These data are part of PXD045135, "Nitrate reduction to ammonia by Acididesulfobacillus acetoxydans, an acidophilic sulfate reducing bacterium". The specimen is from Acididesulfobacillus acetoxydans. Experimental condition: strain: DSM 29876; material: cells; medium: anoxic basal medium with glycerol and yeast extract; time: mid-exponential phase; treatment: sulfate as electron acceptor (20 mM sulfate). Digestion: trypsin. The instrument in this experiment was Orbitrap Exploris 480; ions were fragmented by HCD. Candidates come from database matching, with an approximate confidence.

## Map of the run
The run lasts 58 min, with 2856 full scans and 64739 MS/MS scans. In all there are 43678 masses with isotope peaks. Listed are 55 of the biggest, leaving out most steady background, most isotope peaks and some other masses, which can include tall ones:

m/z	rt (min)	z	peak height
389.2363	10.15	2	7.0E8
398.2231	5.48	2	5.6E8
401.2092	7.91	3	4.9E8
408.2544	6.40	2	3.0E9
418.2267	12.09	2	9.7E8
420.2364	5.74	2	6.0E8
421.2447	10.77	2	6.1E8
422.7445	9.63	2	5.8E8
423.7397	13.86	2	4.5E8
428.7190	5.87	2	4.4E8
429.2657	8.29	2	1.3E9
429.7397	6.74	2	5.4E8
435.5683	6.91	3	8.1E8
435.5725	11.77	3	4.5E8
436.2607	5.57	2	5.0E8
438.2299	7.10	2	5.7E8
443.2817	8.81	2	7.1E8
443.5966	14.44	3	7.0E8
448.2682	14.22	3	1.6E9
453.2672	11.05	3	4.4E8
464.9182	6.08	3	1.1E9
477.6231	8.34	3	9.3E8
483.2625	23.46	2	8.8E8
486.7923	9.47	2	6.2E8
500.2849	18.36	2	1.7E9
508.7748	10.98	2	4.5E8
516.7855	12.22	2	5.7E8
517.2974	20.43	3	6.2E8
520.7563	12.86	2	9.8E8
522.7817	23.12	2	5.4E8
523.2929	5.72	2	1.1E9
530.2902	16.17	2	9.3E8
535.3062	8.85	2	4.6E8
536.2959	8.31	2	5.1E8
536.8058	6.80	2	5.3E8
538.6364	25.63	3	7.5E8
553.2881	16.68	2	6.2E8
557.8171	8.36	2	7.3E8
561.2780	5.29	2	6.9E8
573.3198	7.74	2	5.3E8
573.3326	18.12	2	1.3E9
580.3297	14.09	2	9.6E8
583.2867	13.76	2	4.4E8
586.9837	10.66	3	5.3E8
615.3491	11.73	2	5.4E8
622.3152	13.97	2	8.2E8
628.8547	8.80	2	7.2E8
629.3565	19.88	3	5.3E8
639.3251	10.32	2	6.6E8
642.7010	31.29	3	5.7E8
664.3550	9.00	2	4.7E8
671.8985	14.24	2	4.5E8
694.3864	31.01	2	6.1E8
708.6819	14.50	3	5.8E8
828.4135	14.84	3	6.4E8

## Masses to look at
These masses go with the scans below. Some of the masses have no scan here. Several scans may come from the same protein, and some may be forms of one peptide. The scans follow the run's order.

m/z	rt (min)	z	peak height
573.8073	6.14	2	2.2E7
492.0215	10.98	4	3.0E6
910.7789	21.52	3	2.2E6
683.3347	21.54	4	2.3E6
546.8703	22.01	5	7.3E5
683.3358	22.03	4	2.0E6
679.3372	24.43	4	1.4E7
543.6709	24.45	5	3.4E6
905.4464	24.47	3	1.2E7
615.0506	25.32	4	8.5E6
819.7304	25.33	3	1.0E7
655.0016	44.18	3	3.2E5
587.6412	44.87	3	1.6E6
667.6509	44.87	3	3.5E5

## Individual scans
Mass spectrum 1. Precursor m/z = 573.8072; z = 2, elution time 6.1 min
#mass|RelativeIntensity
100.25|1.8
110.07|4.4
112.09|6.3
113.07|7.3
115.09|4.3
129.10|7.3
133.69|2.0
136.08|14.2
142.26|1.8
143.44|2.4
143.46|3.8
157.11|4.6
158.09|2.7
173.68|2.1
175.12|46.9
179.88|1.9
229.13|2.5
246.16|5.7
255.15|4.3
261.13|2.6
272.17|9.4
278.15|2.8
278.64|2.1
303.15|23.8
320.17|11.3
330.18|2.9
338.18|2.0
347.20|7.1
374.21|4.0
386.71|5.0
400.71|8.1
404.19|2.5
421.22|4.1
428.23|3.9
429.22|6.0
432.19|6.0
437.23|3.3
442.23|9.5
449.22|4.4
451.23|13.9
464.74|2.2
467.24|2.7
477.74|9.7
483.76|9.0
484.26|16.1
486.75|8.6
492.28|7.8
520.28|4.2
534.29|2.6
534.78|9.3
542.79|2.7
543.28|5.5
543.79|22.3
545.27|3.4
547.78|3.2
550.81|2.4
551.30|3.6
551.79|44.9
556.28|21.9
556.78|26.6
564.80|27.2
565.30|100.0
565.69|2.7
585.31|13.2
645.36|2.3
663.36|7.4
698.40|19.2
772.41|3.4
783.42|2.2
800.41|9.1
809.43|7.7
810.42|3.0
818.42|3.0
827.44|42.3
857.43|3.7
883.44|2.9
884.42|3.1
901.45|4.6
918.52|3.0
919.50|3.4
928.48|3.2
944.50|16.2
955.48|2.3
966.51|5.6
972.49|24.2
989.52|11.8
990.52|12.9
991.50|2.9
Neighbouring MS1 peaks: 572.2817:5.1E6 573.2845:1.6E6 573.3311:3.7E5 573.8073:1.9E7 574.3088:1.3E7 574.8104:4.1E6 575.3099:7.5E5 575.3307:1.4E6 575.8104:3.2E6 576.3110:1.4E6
Fragment annotation: y1 +R at 175.12, y2 +A at 246.16, y3 +T at 347.20, y4 +H at 484.26, y5 +T at 585.31, y6 +L at 698.40, y7 +E at 827.44, y8²⁺ +R at 492.28, b2 +YR at 320.17, b3 +E at 449.22, b5 +LT at 663.36, b6 +H at 800.41, b6²⁺ at 400.71, b7 +T at 901.45, b7²⁺ at 451.23, b8 +A at 972.49, b8²⁺ at 486.75, y1-H2O at 157.11, y1-NH3 at 158.09, y2-NH3 at 229.13, y3-NH3 at 330.18, y4-NH3 at 467.24, y7-H2O at 809.43, y7-NH3 at 810.42, y8-NH3 at 966.51, y8-NH3²⁺ at 483.76, b2-NH3 at 303.15, b3-NH3 at 432.19, b4-NH3 at 545.27, b7-H2O at 883.44, b7-NH3 at 884.42, b7-H2O²⁺ at 442.23, b8-NH3 at 955.48, b8-H2O²⁺ at 477.74, a3 at 421.22, a6 at 772.41, a8 at 944.50, precursor-H2O²⁺ at 564.80, precursor-NH3²⁺ at 565.30, immonium H at 110.07, immonium R-NH3 at 112.09, immonium Y at 136.08
Best candidate: YRELTHTAR (confident, 99%)
Source protein: Carbon monoxide dehydrogenase (DEACI_1305, A0A8S0WZ83)

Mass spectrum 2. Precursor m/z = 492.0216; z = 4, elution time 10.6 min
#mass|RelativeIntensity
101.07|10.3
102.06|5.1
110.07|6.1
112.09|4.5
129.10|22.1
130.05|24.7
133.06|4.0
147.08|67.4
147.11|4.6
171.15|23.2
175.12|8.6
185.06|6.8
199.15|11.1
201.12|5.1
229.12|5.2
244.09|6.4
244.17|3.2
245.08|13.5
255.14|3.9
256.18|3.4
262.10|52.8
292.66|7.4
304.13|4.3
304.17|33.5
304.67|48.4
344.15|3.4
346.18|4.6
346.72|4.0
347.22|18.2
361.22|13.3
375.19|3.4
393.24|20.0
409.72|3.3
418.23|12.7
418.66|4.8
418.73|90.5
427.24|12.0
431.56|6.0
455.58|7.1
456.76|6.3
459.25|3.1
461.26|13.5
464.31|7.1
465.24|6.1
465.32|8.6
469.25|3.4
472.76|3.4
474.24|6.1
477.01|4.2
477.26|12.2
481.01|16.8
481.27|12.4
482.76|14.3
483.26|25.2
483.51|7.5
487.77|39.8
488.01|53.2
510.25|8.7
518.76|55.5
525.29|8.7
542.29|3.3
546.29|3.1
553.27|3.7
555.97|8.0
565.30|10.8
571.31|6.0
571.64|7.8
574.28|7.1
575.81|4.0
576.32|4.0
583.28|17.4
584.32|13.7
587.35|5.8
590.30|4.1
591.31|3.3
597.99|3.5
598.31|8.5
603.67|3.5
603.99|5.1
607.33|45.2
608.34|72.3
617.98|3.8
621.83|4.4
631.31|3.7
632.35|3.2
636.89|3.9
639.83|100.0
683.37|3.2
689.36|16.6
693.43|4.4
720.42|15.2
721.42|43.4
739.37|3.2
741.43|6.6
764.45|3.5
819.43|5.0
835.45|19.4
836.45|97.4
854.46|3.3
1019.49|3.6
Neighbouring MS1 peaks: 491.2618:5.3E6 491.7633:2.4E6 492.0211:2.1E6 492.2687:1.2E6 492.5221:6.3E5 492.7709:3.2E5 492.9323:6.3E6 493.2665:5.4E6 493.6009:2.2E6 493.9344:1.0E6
Fragment annotation: y1 +R at 175.12, y6 at 584.32, y6²⁺ at 292.66, y9²⁺ +TAR at 456.76, y10²⁺ +H at 525.29, y11²⁺ +T at 575.81, y12²⁺ +L at 632.35, y15³⁺ +YRE at 571.31, b11³⁺ at 461.26, b15³⁺ at 565.30, y2-NH3 at 255.14, y5-H2O at 469.25, precursor-NH3⁴⁺ at 487.77, immonium E at 102.06, immonium H at 110.07, immonium R-NH3 at 112.09, precursor-NH3⁴⁺+i at 488.01, y15³⁺+i at 571.64
Best candidate: PRYRELTHTARPSGAPR (probable, 90%)
Source protein: Carbon monoxide dehydrogenase (DEACI_1305, A0A8S0WZ83)
Likely also present: RVHVDIDQ [z=2] - y1 at 147.08, b2 at 256.18, y2 at 262.10, b3 at 393.24, b5 at 607.33, b6 at 720.42, b7 at 835.45

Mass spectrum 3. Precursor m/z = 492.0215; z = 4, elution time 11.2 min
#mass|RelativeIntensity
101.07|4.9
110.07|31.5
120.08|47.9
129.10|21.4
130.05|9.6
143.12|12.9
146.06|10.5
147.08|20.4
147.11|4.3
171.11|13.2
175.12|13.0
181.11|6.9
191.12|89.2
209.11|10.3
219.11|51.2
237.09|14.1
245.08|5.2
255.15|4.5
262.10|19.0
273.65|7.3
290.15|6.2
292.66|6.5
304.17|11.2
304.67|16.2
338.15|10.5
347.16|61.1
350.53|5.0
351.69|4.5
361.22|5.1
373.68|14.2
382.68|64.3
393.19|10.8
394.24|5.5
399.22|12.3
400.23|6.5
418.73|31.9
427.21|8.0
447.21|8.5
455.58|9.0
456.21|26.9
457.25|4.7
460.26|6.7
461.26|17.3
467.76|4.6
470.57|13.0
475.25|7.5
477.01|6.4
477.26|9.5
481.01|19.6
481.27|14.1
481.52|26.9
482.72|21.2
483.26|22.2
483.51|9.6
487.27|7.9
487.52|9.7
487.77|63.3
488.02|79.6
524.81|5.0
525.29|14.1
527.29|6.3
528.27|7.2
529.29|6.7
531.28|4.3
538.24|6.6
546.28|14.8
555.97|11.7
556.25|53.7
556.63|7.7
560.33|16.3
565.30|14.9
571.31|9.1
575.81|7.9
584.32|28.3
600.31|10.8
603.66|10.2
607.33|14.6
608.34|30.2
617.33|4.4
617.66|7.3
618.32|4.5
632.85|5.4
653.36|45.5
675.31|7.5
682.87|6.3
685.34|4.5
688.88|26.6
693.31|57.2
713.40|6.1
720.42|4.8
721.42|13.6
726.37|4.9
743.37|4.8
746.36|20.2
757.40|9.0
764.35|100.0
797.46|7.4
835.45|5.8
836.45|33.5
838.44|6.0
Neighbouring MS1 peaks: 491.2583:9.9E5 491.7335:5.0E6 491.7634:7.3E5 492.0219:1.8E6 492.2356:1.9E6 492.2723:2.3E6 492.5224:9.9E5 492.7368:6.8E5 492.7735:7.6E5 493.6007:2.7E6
The same precursor as scan 2. Shared peaks include that scan's b11³⁺, b15³⁺, y1, y6, y6²⁺, y10²⁺, y11²⁺ and y15³⁺.
Fragment annotation: y1 +R at 175.12, y5 at 487.27, y6 +P at 584.32, y6²⁺ at 292.66, y10²⁺ at 525.29, y10³⁺ at 350.53, y11²⁺ +T at 575.81, y15³⁺ at 571.31, y16⁴⁺ +R at 467.76, b5²⁺ at 351.69, b8²⁺ +LTH at 527.29, b11³⁺ +TAR at 461.26, b15³⁺ at 565.30, y2-NH3 at 255.15, b3-H2O at 399.22, b5-NH3 at 685.34, b11-NH3²⁺ at 682.87, precursor-H2O⁴⁺ at 487.52, precursor-NH3⁴⁺ at 487.77, immonium H at 110.07, precursor-NH3⁴⁺+i at 488.02
Best candidate: PRYRELTHTARPSGAPR (confident, 99%)
Source protein: Carbon monoxide dehydrogenase (DEACI_1305, A0A8S0WZ83)

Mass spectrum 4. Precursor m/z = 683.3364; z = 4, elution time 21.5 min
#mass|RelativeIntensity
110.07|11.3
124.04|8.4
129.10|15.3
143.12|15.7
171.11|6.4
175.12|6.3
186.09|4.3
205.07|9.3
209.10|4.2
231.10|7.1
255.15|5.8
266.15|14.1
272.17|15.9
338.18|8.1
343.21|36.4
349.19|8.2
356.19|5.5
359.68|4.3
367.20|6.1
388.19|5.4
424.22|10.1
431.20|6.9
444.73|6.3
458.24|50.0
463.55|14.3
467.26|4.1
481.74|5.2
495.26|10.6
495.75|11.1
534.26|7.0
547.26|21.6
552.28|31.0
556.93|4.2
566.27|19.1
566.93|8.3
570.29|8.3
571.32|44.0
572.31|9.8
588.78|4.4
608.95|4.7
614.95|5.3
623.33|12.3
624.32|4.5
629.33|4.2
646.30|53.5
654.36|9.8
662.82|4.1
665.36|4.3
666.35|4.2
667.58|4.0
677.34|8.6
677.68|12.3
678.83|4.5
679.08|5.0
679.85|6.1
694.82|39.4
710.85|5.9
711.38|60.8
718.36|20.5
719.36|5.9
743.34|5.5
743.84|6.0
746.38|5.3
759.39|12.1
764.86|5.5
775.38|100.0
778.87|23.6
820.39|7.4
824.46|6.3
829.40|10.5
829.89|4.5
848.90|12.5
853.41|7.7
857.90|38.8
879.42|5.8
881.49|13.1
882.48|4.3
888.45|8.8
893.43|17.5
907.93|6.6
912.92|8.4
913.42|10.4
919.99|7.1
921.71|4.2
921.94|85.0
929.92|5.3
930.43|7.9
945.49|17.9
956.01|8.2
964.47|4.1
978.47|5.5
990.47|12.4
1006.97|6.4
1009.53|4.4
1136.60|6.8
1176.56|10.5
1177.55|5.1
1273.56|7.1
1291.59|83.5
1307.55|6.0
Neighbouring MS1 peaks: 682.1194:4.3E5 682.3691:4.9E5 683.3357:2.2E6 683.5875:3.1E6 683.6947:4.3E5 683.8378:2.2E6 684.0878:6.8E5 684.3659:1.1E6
Fragment annotation: y1 +R at 175.12, y2 +P at 272.17, y3 +A at 343.21, y4 +D at 458.24, y5 +I at 571.32, y6 +M(ox) at 718.36, y6²⁺ at 359.68, y7 +G at 775.38, y7²⁺ at 388.19, y8 +I at 888.45, y8²⁺ at 444.73, y9 +G at 945.49, b5 at 623.33, b7 +TE at 853.41, b8 +H at 990.47, b8²⁺ at 495.75, b9 +W at 1176.56, b9²⁺ at 588.78, b10 +D at 1291.59, b10²⁺ at 646.30, b10³⁺ at 431.20, b11²⁺ +P at 694.82, b11³⁺ at 463.55, b12²⁺ +P at 743.34, b13²⁺ +A at 778.87, b14²⁺ +T at 829.40, b15²⁺ +G at 857.90, b16²⁺ +A at 893.43, b17²⁺ +G at 921.94, b17³⁺ at 614.95, b18²⁺ +I at 978.47, b19²⁺ +G at 1006.97, b23³⁺ at 820.39, y2-NH3 at 255.15, y6-CH4SO at 654.36, y7-CH4SO at 711.38, y7-CH4SO²⁺ at 356.19, y9-CH4SO at 881.49, b10-H2O at 1273.56, b15-H2O²⁺ at 848.90, b17-H2O²⁺ at 912.92, b17-NH3²⁺ at 913.42, precursor-H2O⁴⁺ at 678.83, precursor-NH3⁴⁺ at 679.08, int. GI-CO at 143.12, int. GI at 171.11, int. GAG at 186.09, int. GM(ox) at 205.07, int. TE at 231.10, int. PPA at 266.15, int. PPAT at 367.20, int. PPATG at 424.22, int. PPATGA at 495.26, immonium H at 110.07, b12²⁺+i at 743.84
Best candidate: TRIHDTEHWDPPATGAGIGM(ox)IDAPR (confident, 99%)
Source protein: Ferredoxin hydrogenase (DEACI_0833, A0A8S0WWC6)

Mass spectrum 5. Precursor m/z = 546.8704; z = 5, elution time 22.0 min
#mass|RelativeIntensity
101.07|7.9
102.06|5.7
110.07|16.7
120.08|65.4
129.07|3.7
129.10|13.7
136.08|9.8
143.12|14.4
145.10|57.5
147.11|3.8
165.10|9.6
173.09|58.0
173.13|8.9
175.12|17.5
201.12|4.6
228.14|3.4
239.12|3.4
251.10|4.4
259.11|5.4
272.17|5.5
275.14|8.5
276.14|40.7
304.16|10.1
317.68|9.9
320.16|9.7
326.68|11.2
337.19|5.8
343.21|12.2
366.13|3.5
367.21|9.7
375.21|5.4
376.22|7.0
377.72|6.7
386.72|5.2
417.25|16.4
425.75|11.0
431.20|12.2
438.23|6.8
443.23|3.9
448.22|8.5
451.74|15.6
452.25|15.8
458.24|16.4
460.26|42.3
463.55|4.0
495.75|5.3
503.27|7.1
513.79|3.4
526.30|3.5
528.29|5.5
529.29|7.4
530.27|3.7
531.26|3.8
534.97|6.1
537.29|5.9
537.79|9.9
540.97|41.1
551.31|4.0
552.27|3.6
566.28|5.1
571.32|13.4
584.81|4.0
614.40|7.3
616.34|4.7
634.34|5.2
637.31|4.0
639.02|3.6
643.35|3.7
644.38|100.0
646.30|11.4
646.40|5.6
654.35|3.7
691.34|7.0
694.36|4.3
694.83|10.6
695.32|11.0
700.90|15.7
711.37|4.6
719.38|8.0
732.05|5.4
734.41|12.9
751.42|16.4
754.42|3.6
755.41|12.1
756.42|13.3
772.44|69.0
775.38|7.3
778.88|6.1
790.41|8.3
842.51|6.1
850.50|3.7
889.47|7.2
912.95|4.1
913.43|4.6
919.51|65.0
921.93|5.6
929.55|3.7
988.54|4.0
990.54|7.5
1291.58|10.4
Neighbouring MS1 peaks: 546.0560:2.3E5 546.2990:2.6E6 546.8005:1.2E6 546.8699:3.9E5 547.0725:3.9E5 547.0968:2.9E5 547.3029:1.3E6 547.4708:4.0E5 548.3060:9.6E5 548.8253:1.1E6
The same neutral mass as scan 4, in a different charge state. Recurring here: that scan's b13²⁺, b17²⁺, y1, y2, y3, y4, y5 and y7.
Fragment annotation: y1 +R at 175.12, y2 +P at 272.17, y3 +A at 343.21, y4 +D at 458.24, y5 +I at 571.32, y7 +GM(ox) at 775.38, b8²⁺ at 495.75, b10 +WD at 1291.58, b10²⁺ at 646.30, b10³⁺ at 431.20, b11²⁺ +P at 694.83, b11³⁺ at 463.55, b13²⁺ +PA at 778.88, b17²⁺ at 921.93, y15-H2O²⁺ at 711.37, b17-H2O²⁺ at 912.95, b17-NH3²⁺ at 913.43, immonium E at 102.06, immonium H at 110.07, b11²⁺+i at 695.32
Best candidate: TRIHDTEHWDPPATGAGIGM(ox)IDAPR (probable, 90%)
Source protein: Ferredoxin hydrogenase (DEACI_0833, A0A8S0WWC6)
Likely also present: TAFQVQLER [z=2] - b2 at 173.09, y2 at 304.16, b3 at 320.16, y3 at 417.25, b4 at 448.22, y5 at 644.38, y6 at 772.44, y7 at 919.51, y8 at 990.54

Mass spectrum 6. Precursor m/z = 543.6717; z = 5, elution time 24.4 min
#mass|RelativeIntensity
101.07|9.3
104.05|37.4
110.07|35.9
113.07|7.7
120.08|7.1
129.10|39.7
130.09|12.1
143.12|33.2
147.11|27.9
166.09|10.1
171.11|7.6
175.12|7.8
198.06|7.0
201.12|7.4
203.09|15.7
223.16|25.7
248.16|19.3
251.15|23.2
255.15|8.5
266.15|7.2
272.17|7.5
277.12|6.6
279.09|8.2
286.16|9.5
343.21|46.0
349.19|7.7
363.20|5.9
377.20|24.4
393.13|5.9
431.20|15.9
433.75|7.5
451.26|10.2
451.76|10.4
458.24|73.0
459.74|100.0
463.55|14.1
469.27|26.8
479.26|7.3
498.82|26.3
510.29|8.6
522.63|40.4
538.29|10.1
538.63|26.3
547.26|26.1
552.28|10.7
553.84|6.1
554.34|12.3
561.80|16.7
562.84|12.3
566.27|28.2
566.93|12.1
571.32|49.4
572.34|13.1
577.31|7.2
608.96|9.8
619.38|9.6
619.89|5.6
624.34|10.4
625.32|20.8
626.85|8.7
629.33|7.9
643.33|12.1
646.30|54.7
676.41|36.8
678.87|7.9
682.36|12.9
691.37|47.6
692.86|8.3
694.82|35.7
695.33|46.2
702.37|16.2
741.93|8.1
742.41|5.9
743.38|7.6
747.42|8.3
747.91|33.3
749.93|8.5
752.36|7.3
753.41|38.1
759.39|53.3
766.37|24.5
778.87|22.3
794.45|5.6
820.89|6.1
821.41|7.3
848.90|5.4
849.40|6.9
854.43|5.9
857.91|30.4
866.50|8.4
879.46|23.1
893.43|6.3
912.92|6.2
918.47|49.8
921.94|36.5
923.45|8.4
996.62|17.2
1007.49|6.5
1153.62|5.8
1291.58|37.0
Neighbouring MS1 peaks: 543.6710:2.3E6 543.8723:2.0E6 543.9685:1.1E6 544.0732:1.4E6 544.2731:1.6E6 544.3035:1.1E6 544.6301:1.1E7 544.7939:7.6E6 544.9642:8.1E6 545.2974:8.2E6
Compared with scan 5, the neutral mass is about 15.99 Da lighter. Recurring here: scan 5's b11³⁺, b13²⁺, b17²⁺, y1, y2, y3, y4 and y5. Shifted by that mass: scan 5's y7 to 759.39.
Fragment annotation: y1 +R at 175.12, y2 +P at 272.17, y3 +A at 343.21, y4 +D at 458.24, y5 +I at 571.32, y5²⁺ at 286.16, y6 +M at 702.37, y7 +G at 759.39, b10 at 1291.58, b10²⁺ at 646.30, b10³⁺ at 431.20, b11²⁺ +P at 694.82, b11³⁺ at 463.55, b13²⁺ +PA at 778.87, b15²⁺ +TG at 857.91, b16²⁺ +A at 893.43, b17²⁺ +G at 921.94, y2-NH3 at 255.15, y17-NH3²⁺ at 854.43, b14-NH3²⁺ at 820.89, b15-H2O²⁺ at 848.90, b15-NH3²⁺ at 849.40, int. PPA at 266.15, immonium M at 104.05, immonium H at 110.07
Best candidate: TRIHDTEHWDPPATGAGIGMIDAPR (confident, 99%)
Source protein: Ferredoxin hydrogenase (DEACI_0833, A0A8S0WWC6)

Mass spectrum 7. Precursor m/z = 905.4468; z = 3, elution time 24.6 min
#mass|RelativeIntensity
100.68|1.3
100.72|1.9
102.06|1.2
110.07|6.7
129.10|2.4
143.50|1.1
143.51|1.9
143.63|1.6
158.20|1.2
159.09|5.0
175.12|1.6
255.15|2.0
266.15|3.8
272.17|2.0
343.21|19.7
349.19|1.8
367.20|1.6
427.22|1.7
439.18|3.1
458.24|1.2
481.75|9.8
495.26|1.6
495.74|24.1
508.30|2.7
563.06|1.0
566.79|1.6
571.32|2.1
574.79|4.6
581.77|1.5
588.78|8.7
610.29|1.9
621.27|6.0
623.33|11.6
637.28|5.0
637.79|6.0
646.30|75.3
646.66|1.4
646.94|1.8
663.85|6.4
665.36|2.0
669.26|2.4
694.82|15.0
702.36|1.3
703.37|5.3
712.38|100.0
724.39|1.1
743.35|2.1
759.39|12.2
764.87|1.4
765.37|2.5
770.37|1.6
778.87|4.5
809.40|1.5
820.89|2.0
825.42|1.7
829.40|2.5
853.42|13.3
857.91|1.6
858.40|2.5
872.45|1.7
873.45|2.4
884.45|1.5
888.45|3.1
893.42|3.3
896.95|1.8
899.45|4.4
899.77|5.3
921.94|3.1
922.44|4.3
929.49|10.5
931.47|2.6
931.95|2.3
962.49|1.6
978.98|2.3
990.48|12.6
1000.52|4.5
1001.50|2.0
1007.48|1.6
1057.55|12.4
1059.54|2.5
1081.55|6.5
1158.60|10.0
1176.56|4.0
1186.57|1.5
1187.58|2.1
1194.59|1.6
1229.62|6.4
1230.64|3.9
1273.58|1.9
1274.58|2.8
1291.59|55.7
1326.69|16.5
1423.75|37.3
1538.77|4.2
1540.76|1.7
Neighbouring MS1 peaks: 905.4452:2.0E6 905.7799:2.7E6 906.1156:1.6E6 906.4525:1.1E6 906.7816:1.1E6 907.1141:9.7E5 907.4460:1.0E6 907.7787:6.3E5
Same neutral mass as scan 6, in a different charge state and at about the same time. Shared peaks include that scan's b17²⁺, y1, y2, y3, y4, y5, y6 and y7.
Fragment annotation: y1 +R at 175.12, y2 +P at 272.17, y3 +A at 343.21, y4 +D at 458.24, y5 +I at 571.32, y6 +M at 702.36, y7 +G at 759.39, y9 +GI at 929.49, y10 +A at 1000.52, y11 +G at 1057.55, y12 +T at 1158.60, y14 +PA at 1326.69, y14²⁺ at 663.85, y15 +P at 1423.75, y15²⁺ at 712.38, y16 +D at 1538.77, y18²⁺ +HW at 931.47, b4 at 508.30, b5 +D at 623.33, b7 +TE at 853.42, b7²⁺ at 427.22, b8 +H at 990.48, b8²⁺ at 495.74, b9 +W at 1176.56, b9²⁺ at 588.78, b10 +D at 1291.59, b10²⁺ at 646.30, b11²⁺ +P at 694.82, b12²⁺ +P at 743.35, b13²⁺ +A at 778.87, b14²⁺ +T at 829.40, b15²⁺ +G at 857.91, b16²⁺ +A at 893.42, b17²⁺ +G at 921.94, b22²⁺ at 1186.57, y2-NH3 at 255.15, y15-H2O²⁺ at 703.37, b10-H2O at 1273.58, b10-NH3 at 1274.58, b10-H2O²⁺ at 637.28, b10-NH3²⁺ at 637.79, a7 at 825.42, a8 at 962.49, precursor-H2O³⁺ at 899.45, precursor-NH3³⁺ at 899.77, int. PPA at 266.15, int. PPAT at 367.20, int. HWD at 439.18, int. PPATGA at 495.26, immonium E at 102.06, immonium H at 110.07, immonium W at 159.09, b17²⁺+i at 922.44
Best candidate: TRIHDTEHWDPPATGAGIGMIDAPR (confident, 99%)
Source protein: Ferredoxin hydrogenase (DEACI_0833, A0A8S0WWC6)

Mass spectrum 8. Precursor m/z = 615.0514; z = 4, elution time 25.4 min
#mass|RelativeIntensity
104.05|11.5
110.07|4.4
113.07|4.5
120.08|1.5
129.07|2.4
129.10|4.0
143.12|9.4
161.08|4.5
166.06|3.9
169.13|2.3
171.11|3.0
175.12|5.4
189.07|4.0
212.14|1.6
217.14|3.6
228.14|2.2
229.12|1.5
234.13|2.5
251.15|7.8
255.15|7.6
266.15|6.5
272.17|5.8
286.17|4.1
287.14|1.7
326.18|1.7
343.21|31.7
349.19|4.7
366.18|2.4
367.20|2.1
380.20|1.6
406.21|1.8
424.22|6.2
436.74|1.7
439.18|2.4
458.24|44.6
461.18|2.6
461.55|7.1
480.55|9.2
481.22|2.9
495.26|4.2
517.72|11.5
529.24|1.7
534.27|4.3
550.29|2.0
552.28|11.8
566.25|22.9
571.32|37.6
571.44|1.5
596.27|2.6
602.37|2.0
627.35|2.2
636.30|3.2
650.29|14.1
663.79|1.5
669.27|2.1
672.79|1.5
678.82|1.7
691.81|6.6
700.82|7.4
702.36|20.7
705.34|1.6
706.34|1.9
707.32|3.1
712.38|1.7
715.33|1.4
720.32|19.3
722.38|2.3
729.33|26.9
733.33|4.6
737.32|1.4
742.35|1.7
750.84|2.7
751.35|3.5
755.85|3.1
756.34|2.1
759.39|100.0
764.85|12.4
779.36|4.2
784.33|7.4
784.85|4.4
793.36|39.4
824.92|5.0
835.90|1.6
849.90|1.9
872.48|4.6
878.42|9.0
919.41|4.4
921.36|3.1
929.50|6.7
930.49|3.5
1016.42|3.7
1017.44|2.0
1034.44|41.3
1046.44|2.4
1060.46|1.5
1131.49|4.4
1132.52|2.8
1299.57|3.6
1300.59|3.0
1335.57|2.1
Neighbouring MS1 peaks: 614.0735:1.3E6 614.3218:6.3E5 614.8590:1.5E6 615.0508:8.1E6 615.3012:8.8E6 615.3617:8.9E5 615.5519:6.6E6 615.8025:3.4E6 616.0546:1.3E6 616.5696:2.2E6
Compared with scan 7, the neutral mass is about 257.14 Da lighter. Recurring here: scan 7's y2, y3, y4, y5, y6, y7, y9 and y15²⁺. Shifted by that mass: that scan's b4 to 251.15 (b2 here), b5 to 366.18 (b3 here), b7 to 596.27 (b5 here), b8 to 733.33 (b6 here), b9 to 919.41 (b7 here).
Fragment annotation: y1 +R at 175.12, y2 +P at 272.17, y3 +A at 343.21, y4 +D at 458.24, y5 +I at 571.32, y5²⁺ at 286.17, y6 +M at 702.36, y7 +G at 759.39, y7²⁺ at 380.20, y8 +I at 872.48, y8²⁺ at 436.74, y9 +G at 929.50, y15²⁺ at 712.38, b2 +IH at 251.15, b3 +D at 366.18, b5 +TE at 596.27, b6 +H at 733.33, b7 +W at 919.41, b8 +D at 1034.44, b8²⁺ at 517.72, b9 +P at 1131.49, b9²⁺ at 566.25, b11²⁺ +PA at 650.29, b12²⁺ +T at 700.82, b13²⁺ +G at 729.33, b14²⁺ +A at 764.85, b15²⁺ +G at 793.36, b15³⁺ at 529.24, b16²⁺ +I at 849.90, b17²⁺ +G at 878.42, y2-NH3 at 255.15, y3-NH3 at 326.18, b8-H2O at 1016.42, b12-H2O²⁺ at 691.81, b13-H2O²⁺ at 720.32, int. GA at 129.07, int. GI-CO at 143.12, int. GM-CO at 161.08, int. GI at 171.11, int. GM at 189.07, int. GIG at 228.14, int. ID at 229.12, int. PPA at 266.15, int. TGAG at 287.14, int. PPAT at 367.20, int. PPATG at 424.22, int. HWD at 439.18, int. PPATGA at 495.26, immonium M at 104.05, immonium H at 110.07
Best candidate: IHDTEHWDPPATGAGIGMIDAPR (confident, 99%)
Source protein: Ferredoxin hydrogenase (DEACI_0833, A0A8S0WWC6)

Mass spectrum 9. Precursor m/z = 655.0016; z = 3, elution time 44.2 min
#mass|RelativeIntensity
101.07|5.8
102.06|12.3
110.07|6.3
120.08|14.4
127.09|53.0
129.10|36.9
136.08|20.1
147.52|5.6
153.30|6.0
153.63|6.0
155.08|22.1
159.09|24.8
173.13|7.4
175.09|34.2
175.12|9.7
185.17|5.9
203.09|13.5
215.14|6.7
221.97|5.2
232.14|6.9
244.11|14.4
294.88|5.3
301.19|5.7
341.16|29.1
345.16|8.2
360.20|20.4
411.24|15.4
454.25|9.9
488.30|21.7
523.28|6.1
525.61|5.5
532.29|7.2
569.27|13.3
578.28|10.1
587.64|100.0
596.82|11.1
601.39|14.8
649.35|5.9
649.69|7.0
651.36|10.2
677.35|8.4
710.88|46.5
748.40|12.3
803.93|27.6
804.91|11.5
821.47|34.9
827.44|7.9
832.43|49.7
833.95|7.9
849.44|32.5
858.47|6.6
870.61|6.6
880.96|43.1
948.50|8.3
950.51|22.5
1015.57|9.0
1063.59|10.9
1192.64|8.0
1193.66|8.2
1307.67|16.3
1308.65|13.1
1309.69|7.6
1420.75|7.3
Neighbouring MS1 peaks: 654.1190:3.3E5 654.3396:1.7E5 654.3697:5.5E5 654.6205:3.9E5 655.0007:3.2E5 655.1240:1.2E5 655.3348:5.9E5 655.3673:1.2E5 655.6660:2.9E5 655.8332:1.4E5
Fragment annotation: y1 +R at 175.12, y2 +G at 232.14, y3 +Q at 360.20, y4 +K at 488.30, y5 +I at 601.39, y5²⁺ at 301.19, y7 +GY at 821.47, y7²⁺ at 411.24, y8 +E at 950.51, y9 +L at 1063.59, y9²⁺ at 532.29, y10 +E at 1192.64, y10²⁺ at 596.82, y11 +D at 1307.67, y12 +L at 1420.75, y12²⁺ at 710.88, y13²⁺ +W at 803.93, y14²⁺ +G at 832.43, y15²⁺ +P at 880.96, y15³⁺ at 587.64, b2 +AM at 203.09, a2 at 175.09, int. PG-CO at 127.09, int. PG at 155.08, int. GW at 244.11, int. PGW at 341.16, int. PGWL at 454.25, int. PGWLD at 569.27, immonium Q at 101.07, immonium E at 102.06, immonium Y at 136.08, immonium W at 159.09
Best candidate: AMPGWLDELEGYIKQGR (confident, 99%)
Source protein: Ferredoxin hydrogenase (DEACI_0833, A0A8S0WWC6)

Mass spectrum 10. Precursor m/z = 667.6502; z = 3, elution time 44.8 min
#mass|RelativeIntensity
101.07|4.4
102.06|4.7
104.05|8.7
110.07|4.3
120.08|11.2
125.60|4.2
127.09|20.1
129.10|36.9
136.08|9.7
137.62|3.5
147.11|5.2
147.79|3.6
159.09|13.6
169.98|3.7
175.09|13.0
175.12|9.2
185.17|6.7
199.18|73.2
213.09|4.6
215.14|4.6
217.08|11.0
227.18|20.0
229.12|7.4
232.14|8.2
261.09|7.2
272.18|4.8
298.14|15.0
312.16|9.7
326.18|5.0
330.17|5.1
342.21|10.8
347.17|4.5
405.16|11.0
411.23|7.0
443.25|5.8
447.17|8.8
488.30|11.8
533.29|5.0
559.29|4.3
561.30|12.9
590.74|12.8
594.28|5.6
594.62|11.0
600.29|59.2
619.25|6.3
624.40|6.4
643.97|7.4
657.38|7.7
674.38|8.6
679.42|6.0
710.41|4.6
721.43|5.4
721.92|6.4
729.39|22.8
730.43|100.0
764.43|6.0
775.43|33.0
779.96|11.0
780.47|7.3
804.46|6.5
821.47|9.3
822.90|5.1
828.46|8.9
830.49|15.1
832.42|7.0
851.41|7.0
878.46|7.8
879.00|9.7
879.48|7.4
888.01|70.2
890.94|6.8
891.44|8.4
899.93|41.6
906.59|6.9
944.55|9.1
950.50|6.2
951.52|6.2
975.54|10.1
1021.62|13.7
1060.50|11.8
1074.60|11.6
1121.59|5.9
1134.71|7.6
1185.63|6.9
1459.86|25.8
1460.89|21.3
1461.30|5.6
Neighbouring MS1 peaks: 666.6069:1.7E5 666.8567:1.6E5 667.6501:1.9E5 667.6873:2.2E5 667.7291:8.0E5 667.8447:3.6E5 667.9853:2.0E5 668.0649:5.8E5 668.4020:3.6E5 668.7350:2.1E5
Fragment annotation: y1 +R at 175.12, y2 +G at 232.14, y4 +KQ at 488.30, y6 +YI at 764.43, y7 +G at 821.47, y7²⁺ at 411.23, y8 +E at 950.50, y13²⁺ at 822.90, y14²⁺ +G at 851.41, y15²⁺ +P at 899.93, y15³⁺ at 600.29, y16³⁺ +M at 643.97, y7-NH3 at 804.46, y15-H2O²⁺ at 890.94, a2 at 175.09, immonium Q at 101.07, immonium E at 102.06, immonium M at 104.05, immonium Y at 136.08, immonium W at 159.09, y15-H2O²⁺+i at 891.44
Best candidate: AMPGWLDELEGYIKQGR and a calcium ion in place of two protons (+37.947 Da), position not fixed by the fragments (possible, 40%); something else (possible, 60%)
Source protein: Ferredoxin hydrogenase (DEACI_0833, A0A8S0WWC6), if the peptide is right

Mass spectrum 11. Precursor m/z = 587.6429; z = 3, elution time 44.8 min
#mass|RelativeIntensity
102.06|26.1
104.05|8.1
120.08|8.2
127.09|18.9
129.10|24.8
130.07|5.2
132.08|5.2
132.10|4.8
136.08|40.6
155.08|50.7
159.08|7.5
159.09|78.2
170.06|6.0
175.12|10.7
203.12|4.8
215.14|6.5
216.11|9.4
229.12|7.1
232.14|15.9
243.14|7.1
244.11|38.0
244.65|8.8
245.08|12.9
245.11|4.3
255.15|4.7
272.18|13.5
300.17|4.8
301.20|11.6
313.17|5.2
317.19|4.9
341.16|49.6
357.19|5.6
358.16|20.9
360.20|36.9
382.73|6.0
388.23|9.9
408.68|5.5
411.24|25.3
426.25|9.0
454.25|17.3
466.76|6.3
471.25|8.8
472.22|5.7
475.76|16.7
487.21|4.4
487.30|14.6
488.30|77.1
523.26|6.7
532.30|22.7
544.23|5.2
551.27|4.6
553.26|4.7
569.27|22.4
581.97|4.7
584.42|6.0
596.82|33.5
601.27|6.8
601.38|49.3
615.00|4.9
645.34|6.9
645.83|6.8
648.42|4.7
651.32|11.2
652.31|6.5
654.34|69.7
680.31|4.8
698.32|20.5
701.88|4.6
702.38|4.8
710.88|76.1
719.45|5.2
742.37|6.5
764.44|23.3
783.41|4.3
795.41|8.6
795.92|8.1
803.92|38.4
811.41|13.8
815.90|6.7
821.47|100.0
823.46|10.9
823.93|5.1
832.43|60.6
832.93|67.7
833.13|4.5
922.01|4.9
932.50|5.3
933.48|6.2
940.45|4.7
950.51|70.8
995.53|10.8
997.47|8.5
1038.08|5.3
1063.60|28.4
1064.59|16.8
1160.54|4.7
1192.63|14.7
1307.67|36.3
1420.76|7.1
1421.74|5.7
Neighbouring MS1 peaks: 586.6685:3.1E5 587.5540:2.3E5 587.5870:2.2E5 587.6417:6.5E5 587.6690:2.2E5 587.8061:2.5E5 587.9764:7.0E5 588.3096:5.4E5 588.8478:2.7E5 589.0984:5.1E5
Relative to scan 9, this peptide measures about 202.08 Da lighter. Shared peaks include that scan's y9²⁺, y10, y10²⁺, y11, y12, y12²⁺, y13²⁺ and y14²⁺.
Fragment annotation: y1 +R at 175.12, y2 +G at 232.14, y3 +Q at 360.20, y4 +K at 488.30, y4²⁺ at 244.65, y5 +I at 601.38, y5²⁺ at 301.20, y6 +Y at 764.44, y6²⁺ at 382.73, y7 +G at 821.47, y7²⁺ at 411.24, y8 +E at 950.51, y8²⁺ at 475.76, y9 +L at 1063.60, y9²⁺ at 532.30, y10 +E at 1192.63, y10²⁺ at 596.82, y11 +D at 1307.67, y11²⁺ at 654.34, y12 +L at 1420.76, y12²⁺ at 710.88, y13²⁺ +W at 803.92, y14²⁺ +G at 832.43, b2 +PG at 155.08, b3 +W at 341.16, b4 +L at 454.25, b5 +D at 569.27, b6 +E at 698.32, b7 +L at 811.41, b8 +E at 940.45, b9 +G at 997.47, b10 +Y at 1160.54, y8-H2O at 932.50, y8-NH3 at 933.48, y8-H2O²⁺ at 466.76, y11-NH3²⁺ at 645.83, y12-H2O²⁺ at 701.88, y13-NH3²⁺ at 795.41, b5-H2O at 551.27, b6-H2O at 680.31, a2 at 127.09, a3 at 313.17, a4 at 426.25, a7 at 783.41, precursor-NH3³⁺ at 581.97, int. EL-CO at 215.14, int. GW-CO at 216.11, int. LD at 229.12, int. EL at 243.14, int. GW at 244.11, int. DE at 245.08, int. LDE at 358.16, int. GWLD at 472.22, immonium E at 102.06, immonium Y at 136.08, immonium W at 159.09, y12-H2O²⁺+i at 702.38, y14²⁺+i at 832.93
Best candidate: PGWLDELEGYIKQGR (confident, 99%)
Source protein: Ferredoxin hydrogenase (DEACI_0833, A0A8S0WWC6)

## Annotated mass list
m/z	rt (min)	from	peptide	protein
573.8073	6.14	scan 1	YRELTHTAR	Carbon monoxide dehydrogenase (A0A8S0WZ83)
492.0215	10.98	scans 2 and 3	PRYRELTHTARPSGAPR	Carbon monoxide dehydrogenase (A0A8S0WZ83)
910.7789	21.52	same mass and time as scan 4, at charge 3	TRIHDTEHWDPPATGAGIGM(ox)IDAPR	Ferredoxin hydrogenase (A0A8S0WWC6)
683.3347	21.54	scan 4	TRIHDTEHWDPPATGAGIGM(ox)IDAPR	Ferredoxin hydrogenase (A0A8S0WWC6)
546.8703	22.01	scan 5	TRIHDTEHWDPPATGAGIGM(ox)IDAPR	Ferredoxin hydrogenase (A0A8S0WWC6)
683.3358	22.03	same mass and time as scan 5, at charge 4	TRIHDTEHWDPPATGAGIGM(ox)IDAPR	Ferredoxin hydrogenase (A0A8S0WWC6)
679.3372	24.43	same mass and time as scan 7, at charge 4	TRIHDTEHWDPPATGAGIGMIDAPR	Ferredoxin hydrogenase (A0A8S0WWC6)
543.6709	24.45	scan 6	TRIHDTEHWDPPATGAGIGMIDAPR	Ferredoxin hydrogenase (A0A8S0WWC6)
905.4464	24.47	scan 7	TRIHDTEHWDPPATGAGIGMIDAPR	Ferredoxin hydrogenase (A0A8S0WWC6)
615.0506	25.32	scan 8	IHDTEHWDPPATGAGIGMIDAPR	Ferredoxin hydrogenase (A0A8S0WWC6)
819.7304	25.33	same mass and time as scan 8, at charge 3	IHDTEHWDPPATGAGIGMIDAPR	Ferredoxin hydrogenase (A0A8S0WWC6)
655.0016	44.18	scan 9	AMPGWLDELEGYIKQGR	Ferredoxin hydrogenase (A0A8S0WWC6)
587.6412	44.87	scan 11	PGWLDELEGYIKQGR	Ferredoxin hydrogenase (A0A8S0WWC6)
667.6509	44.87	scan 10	AMPGWLDELEGYIKQGR and a calcium ion in place of two protons (+37.947 Da), position not fixed by the fragments (only a guess)	Ferredoxin hydrogenase (A0A8S0WWC6), if the peptide is right

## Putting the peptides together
- Scans 1, 2 and 3: 2 peptides of Carbon monoxide dehydrogenase (DEACI_1305, A0A8S0WZ83). These scans cover residues 2-18 of its 672 residues.
- Scans 4, 5, 6, 7, 8, 9 and 11: 4 peptides of Ferredoxin hydrogenase (DEACI_0833, A0A8S0WWC6). These scans cover residues 390-431 of its 519 residues. Scan 10 may belong here too.